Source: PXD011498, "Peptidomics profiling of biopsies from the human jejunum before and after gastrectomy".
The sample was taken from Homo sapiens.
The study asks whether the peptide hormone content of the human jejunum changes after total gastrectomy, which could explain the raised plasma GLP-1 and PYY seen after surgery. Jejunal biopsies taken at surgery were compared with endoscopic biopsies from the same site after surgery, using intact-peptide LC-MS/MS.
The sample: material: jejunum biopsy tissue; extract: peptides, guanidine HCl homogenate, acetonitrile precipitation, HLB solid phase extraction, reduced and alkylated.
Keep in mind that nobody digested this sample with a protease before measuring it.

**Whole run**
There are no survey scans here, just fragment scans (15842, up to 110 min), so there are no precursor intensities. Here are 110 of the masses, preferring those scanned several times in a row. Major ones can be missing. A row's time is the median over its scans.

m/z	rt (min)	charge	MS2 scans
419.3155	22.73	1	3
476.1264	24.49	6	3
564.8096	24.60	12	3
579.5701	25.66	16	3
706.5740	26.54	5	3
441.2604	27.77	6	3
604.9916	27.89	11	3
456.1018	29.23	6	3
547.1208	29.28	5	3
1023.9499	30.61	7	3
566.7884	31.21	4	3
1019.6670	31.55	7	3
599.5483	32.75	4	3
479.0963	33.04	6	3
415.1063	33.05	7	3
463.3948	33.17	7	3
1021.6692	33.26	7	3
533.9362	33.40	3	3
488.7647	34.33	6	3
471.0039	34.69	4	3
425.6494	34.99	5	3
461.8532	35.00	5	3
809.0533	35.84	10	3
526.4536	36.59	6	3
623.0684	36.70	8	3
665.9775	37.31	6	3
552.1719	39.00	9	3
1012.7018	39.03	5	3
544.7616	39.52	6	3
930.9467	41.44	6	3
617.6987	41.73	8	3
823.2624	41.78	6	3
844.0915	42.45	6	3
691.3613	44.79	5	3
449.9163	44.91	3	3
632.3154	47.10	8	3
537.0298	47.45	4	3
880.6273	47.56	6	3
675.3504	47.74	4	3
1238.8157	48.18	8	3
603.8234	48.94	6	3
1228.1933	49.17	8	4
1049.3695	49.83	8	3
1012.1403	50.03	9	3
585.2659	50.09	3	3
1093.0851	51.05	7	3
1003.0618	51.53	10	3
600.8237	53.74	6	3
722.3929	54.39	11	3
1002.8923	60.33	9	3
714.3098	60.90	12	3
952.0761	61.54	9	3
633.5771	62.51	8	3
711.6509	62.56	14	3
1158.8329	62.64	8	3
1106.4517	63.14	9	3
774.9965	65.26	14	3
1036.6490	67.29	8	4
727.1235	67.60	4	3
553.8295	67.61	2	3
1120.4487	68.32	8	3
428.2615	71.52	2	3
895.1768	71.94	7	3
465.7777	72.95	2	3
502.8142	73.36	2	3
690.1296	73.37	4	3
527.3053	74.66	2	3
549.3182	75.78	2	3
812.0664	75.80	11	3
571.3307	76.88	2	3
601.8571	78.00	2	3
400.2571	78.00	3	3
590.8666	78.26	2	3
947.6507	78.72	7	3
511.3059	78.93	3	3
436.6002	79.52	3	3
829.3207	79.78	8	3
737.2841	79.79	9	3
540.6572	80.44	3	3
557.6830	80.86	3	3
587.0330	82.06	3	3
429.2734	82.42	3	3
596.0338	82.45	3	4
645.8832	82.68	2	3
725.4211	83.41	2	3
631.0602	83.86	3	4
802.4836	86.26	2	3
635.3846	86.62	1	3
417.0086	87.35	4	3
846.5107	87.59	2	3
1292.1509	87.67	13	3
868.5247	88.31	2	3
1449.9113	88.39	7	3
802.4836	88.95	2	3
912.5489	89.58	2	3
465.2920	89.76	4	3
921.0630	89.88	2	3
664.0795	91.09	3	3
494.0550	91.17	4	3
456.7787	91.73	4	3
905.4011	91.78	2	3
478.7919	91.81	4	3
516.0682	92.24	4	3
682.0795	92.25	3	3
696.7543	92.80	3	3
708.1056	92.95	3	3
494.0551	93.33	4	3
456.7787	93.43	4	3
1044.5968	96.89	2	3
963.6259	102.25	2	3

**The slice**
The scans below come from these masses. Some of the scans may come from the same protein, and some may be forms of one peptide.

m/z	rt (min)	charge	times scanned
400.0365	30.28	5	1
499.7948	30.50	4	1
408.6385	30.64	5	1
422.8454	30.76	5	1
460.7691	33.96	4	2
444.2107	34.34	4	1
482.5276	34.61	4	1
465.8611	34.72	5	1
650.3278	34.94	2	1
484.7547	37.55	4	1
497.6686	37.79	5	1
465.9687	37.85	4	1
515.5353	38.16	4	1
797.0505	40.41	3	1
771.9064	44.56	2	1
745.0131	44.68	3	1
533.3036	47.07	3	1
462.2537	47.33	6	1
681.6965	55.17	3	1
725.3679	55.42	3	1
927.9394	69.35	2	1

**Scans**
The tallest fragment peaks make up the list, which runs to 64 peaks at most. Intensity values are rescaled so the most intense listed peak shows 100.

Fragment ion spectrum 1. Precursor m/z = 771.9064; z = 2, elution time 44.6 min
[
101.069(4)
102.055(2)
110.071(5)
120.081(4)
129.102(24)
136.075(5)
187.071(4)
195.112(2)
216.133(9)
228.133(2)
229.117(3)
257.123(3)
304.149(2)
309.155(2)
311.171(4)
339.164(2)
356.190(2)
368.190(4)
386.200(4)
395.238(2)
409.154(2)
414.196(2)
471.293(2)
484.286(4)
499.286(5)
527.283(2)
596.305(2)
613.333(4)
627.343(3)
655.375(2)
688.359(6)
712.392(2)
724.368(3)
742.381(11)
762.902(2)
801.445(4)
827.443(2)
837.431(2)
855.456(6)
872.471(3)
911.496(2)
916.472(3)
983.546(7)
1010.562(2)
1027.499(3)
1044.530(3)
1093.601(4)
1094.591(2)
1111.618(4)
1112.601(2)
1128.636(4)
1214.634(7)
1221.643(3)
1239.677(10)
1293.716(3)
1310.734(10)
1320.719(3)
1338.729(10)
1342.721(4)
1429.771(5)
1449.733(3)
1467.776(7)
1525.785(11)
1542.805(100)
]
Sequence: (+42.01)-ASKGLQDLKQQVEG (confidence 99%)
Protein: Adipogenesis regulatory factor (ADIRF, Q15847)
Assignments: 1542.805 [precursor], 742.381 [b7], 1239.677 [b11], 1338.729 [b12], 1310.734 [a12], 1467.776 [b13], 1214.634 [y11], 983.546 [b9], 855.456 [b8], 688.359 [y6], 1429.771 [y13], 499.286 [b5], 1093.601 [b10-H2O], 484.286 [int(KQQV)], 1111.618 [b10], 368.190 [b4-H2O], 311.171 [b3-H2O], 187.071 [y2-H2O], 101.069 [Imm-Q], 386.200 [b4], 801.445 [y7], 1342.721 [y12], 1044.530 [y9], 916.472 [y8], 627.343 [b6], 1320.719 [b12-H2O], 724.368 [b7-H2O], 1221.643 [b11-H2O], 1027.499 [y9-NH3], 471.293 [a5], 1094.591 [b10-NH3], 102.055 [Imm-E], 414.196 [y4-H2O], 356.190 [int(QQV)], 762.902 [precursor-H2O^2], 304.149 [y3]

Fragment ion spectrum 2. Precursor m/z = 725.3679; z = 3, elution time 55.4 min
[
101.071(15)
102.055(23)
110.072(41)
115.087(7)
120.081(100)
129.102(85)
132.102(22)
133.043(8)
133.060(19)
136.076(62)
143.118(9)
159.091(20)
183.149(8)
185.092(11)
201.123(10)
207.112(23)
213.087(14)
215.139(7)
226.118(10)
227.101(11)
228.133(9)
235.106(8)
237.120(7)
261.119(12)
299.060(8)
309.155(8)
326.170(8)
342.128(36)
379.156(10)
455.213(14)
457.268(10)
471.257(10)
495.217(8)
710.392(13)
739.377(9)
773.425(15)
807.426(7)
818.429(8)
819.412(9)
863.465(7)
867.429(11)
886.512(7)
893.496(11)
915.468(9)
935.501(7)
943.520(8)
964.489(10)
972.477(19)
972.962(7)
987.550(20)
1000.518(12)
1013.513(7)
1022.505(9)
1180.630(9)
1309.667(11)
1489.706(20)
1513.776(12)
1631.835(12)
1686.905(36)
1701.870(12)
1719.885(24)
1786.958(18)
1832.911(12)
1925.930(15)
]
Sequence: DPELPDKNMFTINRNTGVI (confidence 90%)
Protein: Cadherin-1 (CDH1, P12830)
Assignments: 120.081 [Imm-F], 342.128 [b3], 1719.885 [y15], 102.055 [Imm-E], 132.102 [y1], 987.550 [y9], 773.425 [y7], 1925.930 [b17-H2O], 213.087 [b2], 455.213 [b4], 1701.870 [y15-H2O], 185.092 [a2], 326.170 [int(LPD)], 886.512 [y8]

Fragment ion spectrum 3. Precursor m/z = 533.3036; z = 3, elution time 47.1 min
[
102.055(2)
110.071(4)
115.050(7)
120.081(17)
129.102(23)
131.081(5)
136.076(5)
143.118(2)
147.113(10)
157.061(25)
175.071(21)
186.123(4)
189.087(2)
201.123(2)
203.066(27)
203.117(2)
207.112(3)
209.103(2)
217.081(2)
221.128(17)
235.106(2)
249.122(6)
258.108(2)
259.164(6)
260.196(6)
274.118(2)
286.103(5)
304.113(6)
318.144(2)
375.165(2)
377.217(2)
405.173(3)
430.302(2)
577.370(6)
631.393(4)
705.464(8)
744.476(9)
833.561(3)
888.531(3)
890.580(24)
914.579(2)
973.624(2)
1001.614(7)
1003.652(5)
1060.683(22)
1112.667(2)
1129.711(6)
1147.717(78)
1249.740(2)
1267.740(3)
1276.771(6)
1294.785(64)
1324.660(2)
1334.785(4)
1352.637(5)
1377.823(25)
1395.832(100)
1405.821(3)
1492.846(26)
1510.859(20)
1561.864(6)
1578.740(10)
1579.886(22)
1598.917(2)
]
Sequence: SDTFSGIGKKFGLLK (confidence 99%)
Protein: Adipogenesis regulatory factor (ADIRF, Q15847)
Assignments: 1395.832 [y13], 1147.717 [y11], 1294.785 [y12], 203.066 [b2], 1492.846 [y14-H2O], 1377.823 [y13-H2O], 890.580 [y8], 129.102 [y1-H2O], 1060.683 [y10], 175.071 [a2], 1510.859 [y14], 221.128 [int(TF-CO)], 120.081 [Imm-F], 147.113 [y1], 705.464 [y6], 1276.771 [y12-H2O], 304.113 [b3], 260.196 [y2], 577.370 [y5], 249.122 [int(TF)], 1129.711 [y11-H2O], 286.103 [b3-H2O], 186.123 [int(GK)], 833.561 [y7], 207.112 [int(FS-CO)], 430.302 [y4], 217.081 [int(DT)], 235.106 [int(FS)], 189.087 [int(DT-CO)]

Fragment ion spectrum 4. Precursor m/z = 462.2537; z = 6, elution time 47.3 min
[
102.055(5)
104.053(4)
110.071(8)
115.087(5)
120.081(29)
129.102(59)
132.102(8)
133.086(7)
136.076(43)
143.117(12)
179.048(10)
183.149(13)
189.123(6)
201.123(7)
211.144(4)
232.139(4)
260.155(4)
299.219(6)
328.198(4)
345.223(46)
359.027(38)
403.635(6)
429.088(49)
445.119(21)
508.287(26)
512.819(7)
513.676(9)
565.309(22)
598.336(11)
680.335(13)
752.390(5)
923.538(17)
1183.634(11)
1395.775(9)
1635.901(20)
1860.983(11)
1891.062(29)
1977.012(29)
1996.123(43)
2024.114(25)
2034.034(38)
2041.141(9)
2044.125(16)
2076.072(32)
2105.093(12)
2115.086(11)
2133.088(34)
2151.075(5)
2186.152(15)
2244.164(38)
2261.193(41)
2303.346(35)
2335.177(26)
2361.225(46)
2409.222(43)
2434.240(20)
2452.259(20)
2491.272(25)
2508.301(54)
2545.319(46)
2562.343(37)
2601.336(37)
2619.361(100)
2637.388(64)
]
Sequence: KVFERC(+57.02)ELARTLKRLGMDGYRGI (confidence 90%)
Protein: Lysozyme C (LYZ, P61626)
Assignments: 2619.361 [b22-H2O], 2637.388 [b22], 345.223 [y3], 136.076 [Imm-Y], 2261.193 [b19], 2244.164 [b19-NH3], 2562.343 [b21-H2O], 120.081 [Imm-F], 508.287 [y4], 565.309 [y5], 1635.901 [y14], 2186.152 [b18-H2O], 680.335 [y6], 132.102 [y1], 189.123 [y2], 102.055 [Imm-E], 104.053 [Imm-M], 211.144 [b2-NH3], 328.198 [y3-NH3]

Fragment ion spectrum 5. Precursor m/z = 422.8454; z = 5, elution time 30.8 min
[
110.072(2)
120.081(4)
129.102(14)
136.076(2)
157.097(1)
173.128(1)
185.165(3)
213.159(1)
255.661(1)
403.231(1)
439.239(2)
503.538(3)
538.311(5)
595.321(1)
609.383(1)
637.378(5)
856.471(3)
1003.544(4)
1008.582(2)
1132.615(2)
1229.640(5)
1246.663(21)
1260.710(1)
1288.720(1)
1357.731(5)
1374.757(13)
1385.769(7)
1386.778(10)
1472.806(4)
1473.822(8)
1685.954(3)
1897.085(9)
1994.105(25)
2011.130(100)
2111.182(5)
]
Sequence: VPRGQVVKGSVFLRNPSRN (confidence 99%)
Protein: Complement C4-A (C4A, P0C0L4) (or a close relative)
Assignments: 2011.130 [y18], 1994.105 [y18-NH3], 1246.663 [y11], 1374.757 [y12], 1473.822 [y13], 538.311 [b5], 637.378 [b6], 1229.640 [y11-NH3], 1357.731 [y12-NH3], 1003.544 [y8], 120.081 [Imm-F], 856.471 [y7], 1008.582 [b10], 439.239 [int(PRGQ)], 609.383 [a6], 595.321 [y10^2]

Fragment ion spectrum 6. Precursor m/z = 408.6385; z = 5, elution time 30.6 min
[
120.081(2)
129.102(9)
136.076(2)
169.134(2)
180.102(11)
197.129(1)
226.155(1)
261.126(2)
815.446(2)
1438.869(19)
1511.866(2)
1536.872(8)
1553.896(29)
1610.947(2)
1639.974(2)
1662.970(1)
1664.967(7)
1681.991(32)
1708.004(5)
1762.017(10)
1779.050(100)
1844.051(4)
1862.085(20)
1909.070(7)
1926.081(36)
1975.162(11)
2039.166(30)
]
Sequence: IM(+15.99)PKDIQLARRIRGERA (confidence 90%)
Protein: Histone H3.3 (H3-3A, P84243) (or a close relative)
Assignments: 1779.050 [y15], 1926.081 [y16], 1681.991 [y14], 2039.166 [precursor], 1553.896 [y13], 1862.085 [y16-CH4SO], 1438.869 [y12], 1762.017 [y15-NH3], 1536.872 [y13-NH3], 1664.967 [b14], 261.126 [b2], 197.129 [b2-CH4SO], 226.155 [int(PK)]

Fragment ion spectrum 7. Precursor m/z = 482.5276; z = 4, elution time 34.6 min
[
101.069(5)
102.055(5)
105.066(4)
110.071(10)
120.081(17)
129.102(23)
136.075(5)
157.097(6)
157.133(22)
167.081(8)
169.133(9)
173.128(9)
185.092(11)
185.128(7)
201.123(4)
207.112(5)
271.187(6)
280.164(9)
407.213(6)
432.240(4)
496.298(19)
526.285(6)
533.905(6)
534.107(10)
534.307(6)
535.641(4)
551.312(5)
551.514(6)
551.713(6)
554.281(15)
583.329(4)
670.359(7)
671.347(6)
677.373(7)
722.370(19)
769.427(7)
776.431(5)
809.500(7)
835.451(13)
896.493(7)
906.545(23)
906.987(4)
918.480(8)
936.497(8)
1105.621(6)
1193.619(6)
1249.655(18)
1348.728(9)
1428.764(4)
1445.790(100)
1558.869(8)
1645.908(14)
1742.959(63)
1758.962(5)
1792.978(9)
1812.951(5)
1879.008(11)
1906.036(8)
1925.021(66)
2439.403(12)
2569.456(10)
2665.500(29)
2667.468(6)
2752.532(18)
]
Sequence: ALPSLPVGSHAKVSSPQPR-(-0.98) (confidence 99%)
Protein: Gastric inhibitory polypeptide (GIP, P09681)
Assignments: 1445.790 [y14], 1742.959 [y17], 157.133 [a2], 496.298 [y4], 1645.908 [y16], 110.071 [Imm-H], 1348.728 [y13], 1558.869 [y15], 185.128 [b2], 769.427 [y7], 670.359 [y6], 271.187 [y2], 1105.621 [y10], 101.069 [Imm-Q], 583.329 [y5], 1428.764 [y14-NH3]

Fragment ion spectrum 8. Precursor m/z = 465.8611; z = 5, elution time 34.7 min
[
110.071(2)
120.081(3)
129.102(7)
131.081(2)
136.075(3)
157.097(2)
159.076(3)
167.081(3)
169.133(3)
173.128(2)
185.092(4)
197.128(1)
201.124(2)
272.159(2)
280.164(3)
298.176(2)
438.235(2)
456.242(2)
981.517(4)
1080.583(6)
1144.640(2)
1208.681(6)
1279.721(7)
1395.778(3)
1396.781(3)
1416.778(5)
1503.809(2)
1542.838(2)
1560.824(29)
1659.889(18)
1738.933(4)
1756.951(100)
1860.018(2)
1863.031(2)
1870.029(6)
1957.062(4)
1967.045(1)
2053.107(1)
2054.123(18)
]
Relative to scan 7, the neutral mass is about 398.19 Da heavier. Shifted by that mass: scan 7's y5 to 981.517 (y9 here), y10 to 1503.809 (y14 here), y15 to 1957.062 (y19 here).
Sequence: SALPSLPVGSHAKVSSPQPRGPR (confidence 99%)
Protein: Gastric inhibitory polypeptide (GIP, P09681)
Assignments: 1756.951 [y17], 1560.824 [y15], 1659.889 [y16], 2054.123 [b21], 1279.721 [y12], 129.102 [int(VG-CO)], 1208.681 [y11], 1080.583 [y10], 1870.029 [y18], 1416.778 [y13], 1957.062 [y19], 1738.933 [y17-H2O], 981.517 [y9], 185.092 [int(PS)], 169.133 [int(PV-CO)], 159.076 [b2], 167.081 [int(PS-H2O)], 280.164 [int(LPS-H2O)], 131.081 [a2], 272.159 [b3], 110.071 [Imm-H], 157.097 [int(VG)], 438.235 [b5-H2O], 456.242 [b5], 173.128 [int(SL-CO)], 298.176 [int(LPS)], 1503.809 [y14], 201.124 [int(SL)], 197.128 [int(PV)]

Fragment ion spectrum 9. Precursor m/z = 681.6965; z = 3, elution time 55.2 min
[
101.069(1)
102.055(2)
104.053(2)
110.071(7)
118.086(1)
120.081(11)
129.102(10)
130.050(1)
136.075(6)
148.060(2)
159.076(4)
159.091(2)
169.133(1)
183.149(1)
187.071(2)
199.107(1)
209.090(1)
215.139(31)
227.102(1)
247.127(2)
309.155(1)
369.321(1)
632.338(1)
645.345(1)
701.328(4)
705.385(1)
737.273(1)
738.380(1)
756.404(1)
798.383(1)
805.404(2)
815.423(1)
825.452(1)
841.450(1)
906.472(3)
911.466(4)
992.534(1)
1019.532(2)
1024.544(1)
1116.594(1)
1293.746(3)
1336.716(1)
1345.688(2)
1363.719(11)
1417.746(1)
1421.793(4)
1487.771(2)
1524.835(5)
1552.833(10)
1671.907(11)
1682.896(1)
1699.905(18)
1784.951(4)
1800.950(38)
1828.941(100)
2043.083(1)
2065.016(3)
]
Sequence: SQRGGSGAPILLRQMFEPV (confidence 99%)
Protein: Persulfide dioxygenase ETHE1, mitochondrial (ETHE1, O95571)
Assignments: 1828.941 [b17], 1800.950 [a17], 215.139 [y2], 1699.905 [b16], 1671.907 [a16], 120.081 [Imm-F], 1552.833 [b15], 1524.835 [a15], 1421.793 [b14], 701.328 [b8], 911.466 [b10], 1293.746 [b13], 906.472 [b17-NH3^2], 102.055 [Imm-E], 104.053 [Imm-M], 1019.532 [y8], 118.086 [y1], 2043.083 [precursor], 798.383 [b9], 1024.544 [b11], 227.102 [int(EP)], 209.090 [int(EP-H2O)], 841.450 [b16-H2O^2], 199.107 [int(EP-CO)]

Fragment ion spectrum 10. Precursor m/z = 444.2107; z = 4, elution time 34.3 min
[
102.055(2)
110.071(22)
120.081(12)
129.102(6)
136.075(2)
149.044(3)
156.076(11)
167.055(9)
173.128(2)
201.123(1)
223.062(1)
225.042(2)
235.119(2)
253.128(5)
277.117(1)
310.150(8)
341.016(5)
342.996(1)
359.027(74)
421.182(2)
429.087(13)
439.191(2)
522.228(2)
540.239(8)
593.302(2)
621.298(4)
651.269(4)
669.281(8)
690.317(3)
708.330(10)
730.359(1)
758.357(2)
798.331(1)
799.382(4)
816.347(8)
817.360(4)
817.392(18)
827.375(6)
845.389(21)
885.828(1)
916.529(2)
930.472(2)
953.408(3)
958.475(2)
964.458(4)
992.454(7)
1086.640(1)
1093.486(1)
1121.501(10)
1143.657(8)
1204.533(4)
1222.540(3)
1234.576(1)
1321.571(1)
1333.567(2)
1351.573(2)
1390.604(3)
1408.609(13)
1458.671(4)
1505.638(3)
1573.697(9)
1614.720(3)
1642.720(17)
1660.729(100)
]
Sequence: LSDRYVSHFETEGPH (confidence 99%)
Protein: Complement C4-A (C4A, P0C0L4) (or a close relative)
Assignments: 1660.729 [y14], 110.071 [Imm-H], 1642.720 [y14-H2O], 120.081 [Imm-F], 156.076 [y1], 1121.501 [y10-H2O], 1573.697 [y13], 540.239 [y5], 816.347 [y7], 669.281 [y6], 310.150 [y3], 253.128 [y2], 651.269 [y6-H2O], 1458.671 [y12], 953.408 [y8], 136.075 [Imm-Y], 102.055 [Imm-E], 421.182 [y4-H2O], 173.128 [a2], 235.119 [y2-H2O], 930.472 [a8], 439.191 [y4], 522.228 [y5-H2O], 958.475 [b8], 798.331 [y7-H2O], 1234.576 [b10], 277.117 [int(FE)], 201.123 [b2]

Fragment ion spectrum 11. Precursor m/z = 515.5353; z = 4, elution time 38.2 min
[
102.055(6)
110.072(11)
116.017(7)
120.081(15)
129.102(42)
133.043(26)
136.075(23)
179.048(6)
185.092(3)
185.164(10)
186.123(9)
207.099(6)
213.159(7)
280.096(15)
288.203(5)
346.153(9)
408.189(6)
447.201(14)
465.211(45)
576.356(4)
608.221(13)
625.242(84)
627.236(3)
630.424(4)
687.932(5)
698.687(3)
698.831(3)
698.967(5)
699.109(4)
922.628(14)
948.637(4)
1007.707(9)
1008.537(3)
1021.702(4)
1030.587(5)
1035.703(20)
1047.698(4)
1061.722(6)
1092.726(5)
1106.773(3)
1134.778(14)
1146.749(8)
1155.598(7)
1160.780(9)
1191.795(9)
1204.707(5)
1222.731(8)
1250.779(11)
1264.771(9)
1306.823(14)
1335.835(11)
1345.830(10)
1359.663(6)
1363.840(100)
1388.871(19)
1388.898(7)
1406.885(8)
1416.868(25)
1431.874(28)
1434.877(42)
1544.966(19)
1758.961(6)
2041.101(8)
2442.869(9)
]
Sequence: (+42.01)-AAIRKKLVIVGDGAC(+57.02)GKTC(+57.02) (confidence 99%)
Protein: Transforming protein RhoA (RHOA, P61586) (or a close relative)
Assignments: 1363.840 [b13], 625.242 [y5], 465.211 [y4], 1434.877 [b14], 133.043 [Imm-C(cam)], 1416.868 [b14-H2O], 1035.703 [b9], 280.096 [y2], 447.201 [y4-H2O], 1134.778 [b10], 1306.823 [b12], 608.221 [y5-NH3], 1345.830 [b13-H2O], 185.164 [int(LV-CO)], 186.123 [int(GK)], 346.153 [int(C(+57.02)GK)], 1191.795 [b11], 1007.707 [a9], 1406.885 [a14], 213.159 [int(LV)], 179.048 [y1], 408.189 [y3], 1106.773 [a10], 185.092 [b2]

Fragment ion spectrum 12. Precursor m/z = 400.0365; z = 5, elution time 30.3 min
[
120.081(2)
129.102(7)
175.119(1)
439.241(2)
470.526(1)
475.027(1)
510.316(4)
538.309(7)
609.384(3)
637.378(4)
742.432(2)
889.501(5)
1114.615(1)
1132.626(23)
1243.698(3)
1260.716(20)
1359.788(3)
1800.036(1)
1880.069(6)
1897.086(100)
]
Compared with scan 5, this peptide measures about 114.04 Da lighter. Shared peaks include that scan's b5 and b6. Shifted by that mass: scan 5's y7 to 742.432 (y6 here), y8 to 889.501 (y7 here), y11 to 1132.626 (y10 here), y12 to 1260.716 (y11 here), y13 to 1359.788 (y12 here).
Sequence: VPRGQVVKGSVFLRNPSR (confidence 99%)
Protein: Complement C4-A (C4A, P0C0L4) (or a close relative)
Assignments: 1897.086 [y17], 1132.626 [y10], 1260.716 [y11], 538.309 [b5], 1880.069 [y17-NH3], 889.501 [y7], 637.378 [b6], 510.316 [a5], 1359.788 [y12], 609.384 [a6], 1243.698 [y11-NH3], 439.241 [int(PRGQ)], 742.432 [y6], 120.081 [Imm-F], 1114.615 [y10-H2O], 1800.036 [y16], 175.119 [y1]

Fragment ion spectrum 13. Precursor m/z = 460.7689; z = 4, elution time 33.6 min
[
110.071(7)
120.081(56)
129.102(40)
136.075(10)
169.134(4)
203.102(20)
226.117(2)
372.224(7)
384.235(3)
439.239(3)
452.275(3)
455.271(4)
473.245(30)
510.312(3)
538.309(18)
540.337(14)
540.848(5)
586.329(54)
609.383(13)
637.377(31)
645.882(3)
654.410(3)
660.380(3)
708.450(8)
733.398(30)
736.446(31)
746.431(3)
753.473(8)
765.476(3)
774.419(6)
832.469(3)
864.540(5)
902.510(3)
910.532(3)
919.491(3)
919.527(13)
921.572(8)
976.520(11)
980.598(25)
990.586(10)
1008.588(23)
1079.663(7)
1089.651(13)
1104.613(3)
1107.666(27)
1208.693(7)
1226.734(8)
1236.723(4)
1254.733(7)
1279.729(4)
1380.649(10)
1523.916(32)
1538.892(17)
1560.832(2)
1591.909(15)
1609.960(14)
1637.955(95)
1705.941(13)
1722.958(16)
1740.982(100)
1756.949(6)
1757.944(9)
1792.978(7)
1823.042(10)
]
Against scan 12, this peptide measures about 156.10 Da lighter. The peaks in common include that scan's b5 and b6. Shifted by that mass: scan 12's y6 to 586.329 (y5 here), y7 to 733.398 (y6 here), y10 to 976.520 (y9 here), y11 to 1104.613 (y10 here), y17 to 1740.982 (y16 here).
Sequence: VPRGQVVKGSVFLRNPS (confidence 99%)
Protein: Complement C4-A (C4A, P0C0L4) (or a close relative)
Assignments: 1740.982 [y16], 1637.955 [b15], 120.081 [Imm-F], 586.329 [y5], 1523.916 [b14], 736.446 [b7], 637.377 [b6], 473.245 [y4], 733.398 [y6], 1107.666 [b11], 980.598 [a10], 1008.588 [b10], 203.102 [y2], 538.309 [b5], 1609.960 [a15], 609.383 [a6], 1089.651 [b11-H2O], 976.520 [y9], 990.586 [b10-H2O], 708.450 [a7], 1226.734 [a12], 1079.663 [a11], 1254.733 [b12], 372.224 [int(VKGS)], 864.540 [b8], 1236.723 [b12-H2O], 169.134 [a2], 510.312 [a5], 832.469 [y7], 1104.613 [y10], 384.235 [int(LRN)], 919.491 [y8], 439.239 [int(PRGQ)], 452.275 [b9-H2O^2]

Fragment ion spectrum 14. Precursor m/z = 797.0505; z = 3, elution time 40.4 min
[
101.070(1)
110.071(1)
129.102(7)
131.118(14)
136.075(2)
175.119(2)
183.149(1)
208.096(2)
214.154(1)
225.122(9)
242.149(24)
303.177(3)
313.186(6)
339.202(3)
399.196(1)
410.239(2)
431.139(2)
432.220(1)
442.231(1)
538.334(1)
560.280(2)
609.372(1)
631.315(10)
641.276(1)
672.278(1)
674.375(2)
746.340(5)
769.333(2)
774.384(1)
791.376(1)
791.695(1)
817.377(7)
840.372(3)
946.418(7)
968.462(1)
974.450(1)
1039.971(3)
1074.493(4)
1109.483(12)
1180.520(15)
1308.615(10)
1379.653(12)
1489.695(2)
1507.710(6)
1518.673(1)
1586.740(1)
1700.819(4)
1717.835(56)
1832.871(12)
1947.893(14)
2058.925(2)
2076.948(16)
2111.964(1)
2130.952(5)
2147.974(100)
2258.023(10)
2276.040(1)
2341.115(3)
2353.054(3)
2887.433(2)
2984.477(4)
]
Sequence: LQAEDDPLQAKAYEADAQEQR (confidence 99%)
Protein: Defensin-6 (DEFA6, Q01524)
Assignments: 2147.974 [y19], 1717.835 [y15], 242.149 [b2], 2076.948 [y18], 1180.520 [y10], 1947.893 [y17], 1832.871 [y16], 1379.653 [y12], 1109.483 [y9], 1308.615 [y11], 631.315 [y5], 2258.023 [y20-H2O], 225.122 [b2-NH3], 946.418 [y8], 817.377 [y7], 1507.710 [y13], 313.186 [b3], 746.340 [y6], 2130.952 [y19-NH3], 1074.493 [y19^2], 1700.819 [y15-NH3], 339.202 [int(PLQ)], 303.177 [y2], 2058.925 [y18-H2O], 769.333 [b7], 1489.695 [y13-H2O], 136.075 [Imm-Y], 410.239 [int(PLQA)], 560.280 [y4], 431.139 [int(AEDD)], 175.119 [y1], 432.220 [y3], 442.231 [b4], 538.334 [int(PLQAK)], 214.154 [a2], 2276.040 [y20], 101.070 [Imm-Q], 974.450 [y17^2], 791.376 [precursor-NH3^3], 609.372 [int(PLQAKA)], 672.278 [b6]

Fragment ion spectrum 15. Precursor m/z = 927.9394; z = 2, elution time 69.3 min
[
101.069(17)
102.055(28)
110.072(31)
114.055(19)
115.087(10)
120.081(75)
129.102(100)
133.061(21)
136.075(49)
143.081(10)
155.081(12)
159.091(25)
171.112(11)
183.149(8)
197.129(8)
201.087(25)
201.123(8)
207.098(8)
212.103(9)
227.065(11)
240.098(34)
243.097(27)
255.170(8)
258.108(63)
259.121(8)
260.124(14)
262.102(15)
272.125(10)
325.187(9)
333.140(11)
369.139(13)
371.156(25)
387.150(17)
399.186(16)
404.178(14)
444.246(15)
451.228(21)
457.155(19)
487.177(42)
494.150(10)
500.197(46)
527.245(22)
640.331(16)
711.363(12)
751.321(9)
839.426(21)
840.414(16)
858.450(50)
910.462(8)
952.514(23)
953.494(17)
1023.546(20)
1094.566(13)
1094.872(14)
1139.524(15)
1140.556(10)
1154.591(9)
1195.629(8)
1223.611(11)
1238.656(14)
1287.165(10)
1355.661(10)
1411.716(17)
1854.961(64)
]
Sequence: (+42.01)-AEQEPTAEQLAQIAAEN (confidence 99%)
Protein: Rho GDP-dissociation inhibitor 1 (ARHGDIA, P52565)
Assignments: 500.197 [b4], 102.055 [Imm-E], 243.097 [b2], 371.156 [b3], 133.061 [y1], 114.055 [b1], 387.150 [y4-NH3], 101.069 [Imm-Q], 1139.524 [b10], 262.102 [y2], 404.178 [y4], 333.140 [y3], 1140.556 [y11-NH3], 751.321 [b7-H2O]

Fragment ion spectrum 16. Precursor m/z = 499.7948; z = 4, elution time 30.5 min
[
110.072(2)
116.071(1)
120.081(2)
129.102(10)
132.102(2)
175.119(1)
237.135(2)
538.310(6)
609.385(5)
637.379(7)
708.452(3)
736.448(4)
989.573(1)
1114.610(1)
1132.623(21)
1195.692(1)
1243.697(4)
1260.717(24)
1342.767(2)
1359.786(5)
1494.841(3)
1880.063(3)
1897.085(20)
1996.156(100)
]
The same neutral mass as scan 12, at another charge and at about the same time. Recurring here: scan 12's b5, b6, y1, y10, y11, y12 and y17.
Sequence: VPRGQVVKGSVFLRNPSR (confidence 90%)
Protein: Complement C4-A (C4A, P0C0L4) (or a close relative)
Assignments: 1996.156 [precursor], 1260.717 [y11], 1132.623 [y10], 1897.085 [y17], 637.379 [b6], 538.310 [b5], 609.385 [a6], 1359.786 [y12], 736.448 [b7], 1243.697 [y11-NH3], 1880.063 [y17-NH3], 708.452 [a7], 1342.767 [y12-NH3], 120.081 [Imm-F], 175.119 [y1], 1114.610 [y10-H2O]

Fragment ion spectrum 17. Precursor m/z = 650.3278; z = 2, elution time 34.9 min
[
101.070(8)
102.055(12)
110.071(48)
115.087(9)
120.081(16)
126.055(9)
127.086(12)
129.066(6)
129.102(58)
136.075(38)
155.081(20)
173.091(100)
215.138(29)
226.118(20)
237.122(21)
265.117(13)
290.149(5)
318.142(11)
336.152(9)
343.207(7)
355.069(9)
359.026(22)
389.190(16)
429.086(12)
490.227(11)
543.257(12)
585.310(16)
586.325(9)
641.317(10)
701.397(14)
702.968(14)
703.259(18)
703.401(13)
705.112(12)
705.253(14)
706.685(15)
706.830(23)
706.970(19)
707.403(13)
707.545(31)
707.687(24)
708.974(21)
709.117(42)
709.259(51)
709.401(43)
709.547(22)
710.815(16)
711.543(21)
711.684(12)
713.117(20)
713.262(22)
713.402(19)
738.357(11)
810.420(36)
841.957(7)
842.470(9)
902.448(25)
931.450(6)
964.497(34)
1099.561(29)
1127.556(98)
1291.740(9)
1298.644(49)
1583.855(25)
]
Sequence: GPPHPVPQPGYPG (confidence 99%)
Protein: Proline-rich protein 13 (PRR13, Q9NZ81)
Assignments: 173.091 [y2], 1127.556 [b11], 110.071 [Imm-H], 136.075 [Imm-Y], 810.420 [b8], 964.497 [b10], 1099.561 [a11], 155.081 [b2], 585.310 [b6], 389.190 [b4], 543.257 [int(PQPGY)], 127.086 [a2], 318.142 [y3-H2O], 490.227 [y5], 641.317 [precursor-H2O^2], 336.152 [y3], 101.070 [Imm-Q]

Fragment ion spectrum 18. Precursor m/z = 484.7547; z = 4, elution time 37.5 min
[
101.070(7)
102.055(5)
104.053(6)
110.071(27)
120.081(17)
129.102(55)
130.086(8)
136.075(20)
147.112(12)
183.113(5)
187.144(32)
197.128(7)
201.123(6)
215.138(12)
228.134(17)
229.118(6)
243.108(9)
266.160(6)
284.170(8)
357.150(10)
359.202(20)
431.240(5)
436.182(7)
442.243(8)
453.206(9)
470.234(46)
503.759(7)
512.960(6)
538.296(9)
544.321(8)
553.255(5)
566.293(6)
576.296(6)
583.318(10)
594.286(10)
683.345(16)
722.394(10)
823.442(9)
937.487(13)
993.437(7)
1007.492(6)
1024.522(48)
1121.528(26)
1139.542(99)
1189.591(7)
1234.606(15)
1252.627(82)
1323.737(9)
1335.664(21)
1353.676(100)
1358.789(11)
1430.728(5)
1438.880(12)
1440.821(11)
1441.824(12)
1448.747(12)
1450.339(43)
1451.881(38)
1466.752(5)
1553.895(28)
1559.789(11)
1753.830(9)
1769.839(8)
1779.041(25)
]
Sequence: INNQLTLDSNTKYFHK (confidence 99%)
Protein: Apolipoprotein B-100 (APOB, P04114)
Assignments: 1353.676 [y11], 1139.542 [y9], 1252.627 [y10], 129.102 [y1-H2O], 1024.522 [y8], 470.234 [b4], 187.144 [int(LT-CO)], 110.071 [Imm-H], 1121.528 [y9-H2O], 1335.664 [y11-H2O], 136.075 [Imm-Y], 228.134 [b2], 120.081 [Imm-F], 937.487 [y7], 1448.747 [y12-H2O], 215.138 [int(LT)], 147.112 [y1], 583.318 [b5], 722.394 [y5], 357.150 [int(NNQ)], 453.206 [b4-NH3], 823.442 [y6], 243.108 [int(NQ)], 130.086 [y1-NH3], 284.170 [y2], 503.759 [y8-H2O^2], 197.128 [int(LT-H2O)], 101.070 [Imm-Q], 266.160 [y2-H2O], 566.293 [b5-NH3], 1007.492 [y8-NH3], 201.123 [int(LD-CO)], 229.118 [int(LD)], 431.240 [y3], 1466.752 [y12]

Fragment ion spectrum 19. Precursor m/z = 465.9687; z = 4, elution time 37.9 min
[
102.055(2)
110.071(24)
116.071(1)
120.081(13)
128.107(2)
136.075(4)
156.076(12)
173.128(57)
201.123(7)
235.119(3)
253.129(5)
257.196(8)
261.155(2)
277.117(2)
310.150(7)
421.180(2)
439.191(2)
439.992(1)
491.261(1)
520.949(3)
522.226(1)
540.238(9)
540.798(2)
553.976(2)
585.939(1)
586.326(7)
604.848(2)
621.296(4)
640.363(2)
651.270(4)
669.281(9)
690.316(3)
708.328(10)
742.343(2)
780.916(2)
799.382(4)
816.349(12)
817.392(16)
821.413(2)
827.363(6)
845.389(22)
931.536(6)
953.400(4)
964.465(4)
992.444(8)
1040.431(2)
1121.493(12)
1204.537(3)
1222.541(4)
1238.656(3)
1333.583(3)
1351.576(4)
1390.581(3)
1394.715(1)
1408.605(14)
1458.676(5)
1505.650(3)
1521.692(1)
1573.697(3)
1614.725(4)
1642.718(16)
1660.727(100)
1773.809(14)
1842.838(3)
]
Against scan 10, this peptide measures about 87.03 Da heavier. The peaks in common include that scan's y4, y5, y6, y7, y8, y12, y13 and y14.
Sequence: SLSDRYVSHFETEGPH (confidence 99%)
Protein: Complement C4-A (C4A, P0C0L4) (or a close relative)
Assignments: 1660.727 [y14], 173.128 [a2], 110.071 [Imm-H], 1642.718 [y14-H2O], 1773.809 [y15], 120.081 [Imm-F], 816.349 [y7], 1121.493 [y10-H2O], 156.076 [y1], 669.281 [y6], 540.238 [y5], 310.150 [y3], 201.123 [b2], 1458.676 [y12], 253.129 [y2], 136.075 [Imm-Y], 651.270 [y6-H2O], 953.400 [y8], 1573.697 [y13], 235.119 [y2-H2O], 439.191 [y4], 1040.431 [y9], 821.413 [b7], 421.180 [y4-H2O], 102.055 [Imm-E], 277.117 [int(FE)], 522.226 [y5-H2O]

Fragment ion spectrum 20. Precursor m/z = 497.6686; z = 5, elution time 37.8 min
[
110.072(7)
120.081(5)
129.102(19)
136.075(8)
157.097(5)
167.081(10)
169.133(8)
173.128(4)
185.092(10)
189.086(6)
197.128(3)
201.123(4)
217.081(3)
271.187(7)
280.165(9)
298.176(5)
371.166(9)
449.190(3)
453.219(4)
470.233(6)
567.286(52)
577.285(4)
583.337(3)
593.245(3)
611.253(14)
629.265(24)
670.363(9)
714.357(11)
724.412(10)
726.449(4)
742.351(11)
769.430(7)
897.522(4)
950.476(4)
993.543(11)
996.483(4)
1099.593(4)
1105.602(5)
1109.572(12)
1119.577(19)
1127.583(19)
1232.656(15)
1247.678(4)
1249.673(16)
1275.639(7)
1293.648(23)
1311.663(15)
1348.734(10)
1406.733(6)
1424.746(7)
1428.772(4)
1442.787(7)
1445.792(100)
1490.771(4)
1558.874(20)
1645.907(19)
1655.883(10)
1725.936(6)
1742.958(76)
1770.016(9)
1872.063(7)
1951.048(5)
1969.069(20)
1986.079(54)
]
Relative to scan 7, this peptide measures about 557.23 Da heavier. Recurring here: that scan's y2, y6, y7, y13, y14, y15, y16 and y17. Shifted by that mass: scan 7's b2 to 742.351 (b7 here).
Sequence: EGHFSALPSLPVGSHAKVSSPQPR-(-0.98) (confidence 99%)
Protein: Gastric inhibitory polypeptide (GIP, P09681)
Assignments: 1445.792 [y14], 1742.958 [y17], 629.265 [b6], 1558.874 [y15], 1645.907 [y16], 129.102 [int(VG-CO)], 1249.673 [y12], 1232.656 [y12-NH3], 611.253 [b6-H2O], 742.351 [b7], 714.357 [a7], 185.092 [int(PS)], 167.081 [int(PS-H2O)], 1348.734 [y13], 280.165 [int(LPS-H2O)], 670.363 [y6], 169.133 [int(PV-CO)], 110.072 [Imm-H], 769.430 [y7], 271.187 [y2], 1725.936 [y17-NH3], 120.081 [Imm-F], 157.097 [int(VG)], 298.176 [int(LPS)], 1428.772 [y14-NH3], 173.128 [int(SL-CO)], 897.522 [y8], 201.123 [int(SL)], 197.128 [int(PV)]

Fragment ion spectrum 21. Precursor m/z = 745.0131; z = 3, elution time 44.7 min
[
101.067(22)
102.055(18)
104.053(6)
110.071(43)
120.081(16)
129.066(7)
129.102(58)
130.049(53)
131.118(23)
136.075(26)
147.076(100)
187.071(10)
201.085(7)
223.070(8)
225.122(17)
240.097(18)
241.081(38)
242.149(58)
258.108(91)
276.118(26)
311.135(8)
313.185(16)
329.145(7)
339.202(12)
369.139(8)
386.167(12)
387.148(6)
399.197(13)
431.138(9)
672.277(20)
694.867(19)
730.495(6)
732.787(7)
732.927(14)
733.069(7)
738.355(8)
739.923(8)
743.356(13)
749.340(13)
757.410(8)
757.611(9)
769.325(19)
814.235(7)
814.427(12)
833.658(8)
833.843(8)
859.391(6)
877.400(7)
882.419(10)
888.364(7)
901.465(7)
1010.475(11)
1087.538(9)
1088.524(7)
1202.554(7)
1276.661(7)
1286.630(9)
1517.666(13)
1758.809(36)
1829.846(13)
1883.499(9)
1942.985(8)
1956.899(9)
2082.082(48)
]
Against scan 14, the neutral mass is about 156.11 Da lighter. Recurring here: scan 14's b2, b3, b6 and b7.
Sequence: LQAEDDPLQAKAYEADAQEQ (confidence 99%)
Protein: Defensin-6 (DEFA6, Q01524)
Assignments: 147.076 [y1], 258.108 [y2-H2O], 242.149 [b2], 130.049 [y1-NH3], 1758.809 [b16], 136.075 [Imm-Y], 276.118 [y2], 672.277 [b6], 769.325 [b7], 102.055 [Imm-E], 225.122 [b2-NH3], 313.185 [b3], 1829.846 [b17], 386.167 [y3-H2O], 339.202 [int(PLQ)], 1010.475 [b9], 187.071 [int(AD)], 882.419 [b8], 431.138 [int(AEDD)], 311.135 [int(QAE-H2O)], 201.085 [int(AE)], 129.066 [y1-H2O], 329.145 [int(QAE)], 387.148 [y3-NH3]

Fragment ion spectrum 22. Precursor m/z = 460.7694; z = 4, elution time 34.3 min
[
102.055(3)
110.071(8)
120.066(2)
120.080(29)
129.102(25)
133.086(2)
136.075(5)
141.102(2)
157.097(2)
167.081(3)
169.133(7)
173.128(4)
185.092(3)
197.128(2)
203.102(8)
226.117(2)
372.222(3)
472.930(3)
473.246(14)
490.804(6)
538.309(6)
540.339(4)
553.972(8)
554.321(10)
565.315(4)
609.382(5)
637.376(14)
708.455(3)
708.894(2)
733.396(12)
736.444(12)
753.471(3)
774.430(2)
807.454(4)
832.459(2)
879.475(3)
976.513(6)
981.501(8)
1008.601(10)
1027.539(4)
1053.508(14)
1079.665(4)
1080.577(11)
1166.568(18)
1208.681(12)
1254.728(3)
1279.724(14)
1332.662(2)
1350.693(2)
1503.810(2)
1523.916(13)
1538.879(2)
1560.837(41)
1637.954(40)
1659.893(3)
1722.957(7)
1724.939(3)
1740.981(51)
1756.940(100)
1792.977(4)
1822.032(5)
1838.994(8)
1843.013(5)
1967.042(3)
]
Same precursor as scan 13. The peaks in common include scan 13's b14, b15, y2, y4, y6, y7, y9 and y16.
Sequence: VPRGQVVKGSVFLRNPS (confidence 99%)
Protein: Complement C4-A (C4A, P0C0L4) (or a close relative)
Assignments: 1740.981 [y16], 1637.954 [b15], 120.080 [Imm-F], 637.376 [b6], 473.246 [y4], 1523.916 [b14], 733.396 [y6], 736.444 [b7], 1008.601 [b10], 203.102 [y2], 1722.957 [y16-H2O], 169.133 [a2], 538.309 [b5], 976.513 [y9], 609.382 [a6], 1254.728 [b12], 185.092 [y2-H2O], 708.455 [a7], 372.222 [int(VKGS)], 197.128 [b2], 832.459 [y7]

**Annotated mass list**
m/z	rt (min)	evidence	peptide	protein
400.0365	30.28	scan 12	VPRGQVVKGSVFLRNPSR	C4A (or a close relative)
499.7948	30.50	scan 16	VPRGQVVKGSVFLRNPSR	C4A (or a close relative)
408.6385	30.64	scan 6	IM(+15.99)PKDIQLARRIRGERA	H3-3A (or a close relative)
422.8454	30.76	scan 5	VPRGQVVKGSVFLRNPSRN	C4A (or a close relative)
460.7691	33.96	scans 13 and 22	VPRGQVVKGSVFLRNPS	C4A (or a close relative)
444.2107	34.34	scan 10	LSDRYVSHFETEGPH	C4A (or a close relative)
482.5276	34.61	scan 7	ALPSLPVGSHAKVSSPQPR-(-0.98)	GIP
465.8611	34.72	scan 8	SALPSLPVGSHAKVSSPQPRGPR	GIP
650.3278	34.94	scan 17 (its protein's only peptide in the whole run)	GPPHPVPQPGYPG	PRR13 (rests on one peptide)
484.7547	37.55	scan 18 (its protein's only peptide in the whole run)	INNQLTLDSNTKYFHK	APOB (rests on one peptide)
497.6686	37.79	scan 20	EGHFSALPSLPVGSHAKVSSPQPR-(-0.98)	GIP
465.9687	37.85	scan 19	SLSDRYVSHFETEGPH	C4A (or a close relative)
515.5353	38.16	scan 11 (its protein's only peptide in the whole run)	(+42.01)-AAIRKKLVIVGDGAC(+57.02)GKTC(+57.02)	RHOA (or a close relative) (rests on one peptide)
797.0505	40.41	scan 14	LQAEDDPLQAKAYEADAQEQR	DEFA6
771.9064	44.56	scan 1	(+42.01)-ASKGLQDLKQQVEG	ADIRF
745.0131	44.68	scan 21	LQAEDDPLQAKAYEADAQEQ	DEFA6
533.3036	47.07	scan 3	SDTFSGIGKKFGLLK	ADIRF
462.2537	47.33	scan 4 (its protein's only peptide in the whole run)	KVFERC(+57.02)ELARTLKRLGMDGYRGI	LYZ (rests on one peptide)
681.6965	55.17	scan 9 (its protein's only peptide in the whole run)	SQRGGSGAPILLRQMFEPV	ETHE1 (rests on one peptide)
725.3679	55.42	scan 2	DPELPDKNMFTINRNTGVI	CDH1
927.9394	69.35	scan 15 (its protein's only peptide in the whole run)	(+42.01)-AEQEPTAEQLAQIAAEN	ARHGDIA (rests on one peptide)

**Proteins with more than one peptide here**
- Scans 1 and 3: 2 peptides of Adipogenesis regulatory factor (ADIRF, Q15847). These scans cover residues 2-15 and 62-76 of its 76 residues.
- Scans 5, 10, 12, 13, 16, 19 and 22: 5 peptides of Complement C4-A (C4A, P0C0L4). These scans cover residues 46-64 and 1506-1521 of its 1744 residues. Each could also come from a close relative.
- Scans 7, 8 and 20: 3 peptides of Gastric inhibitory polypeptide (GIP, P09681). These scans cover residues 25-51 of its 153 residues.
- Scans 14 and 21: 2 peptides of Defensin-6 (DEFA6, Q01524). These scans cover residues 22-42 of its 100 residues.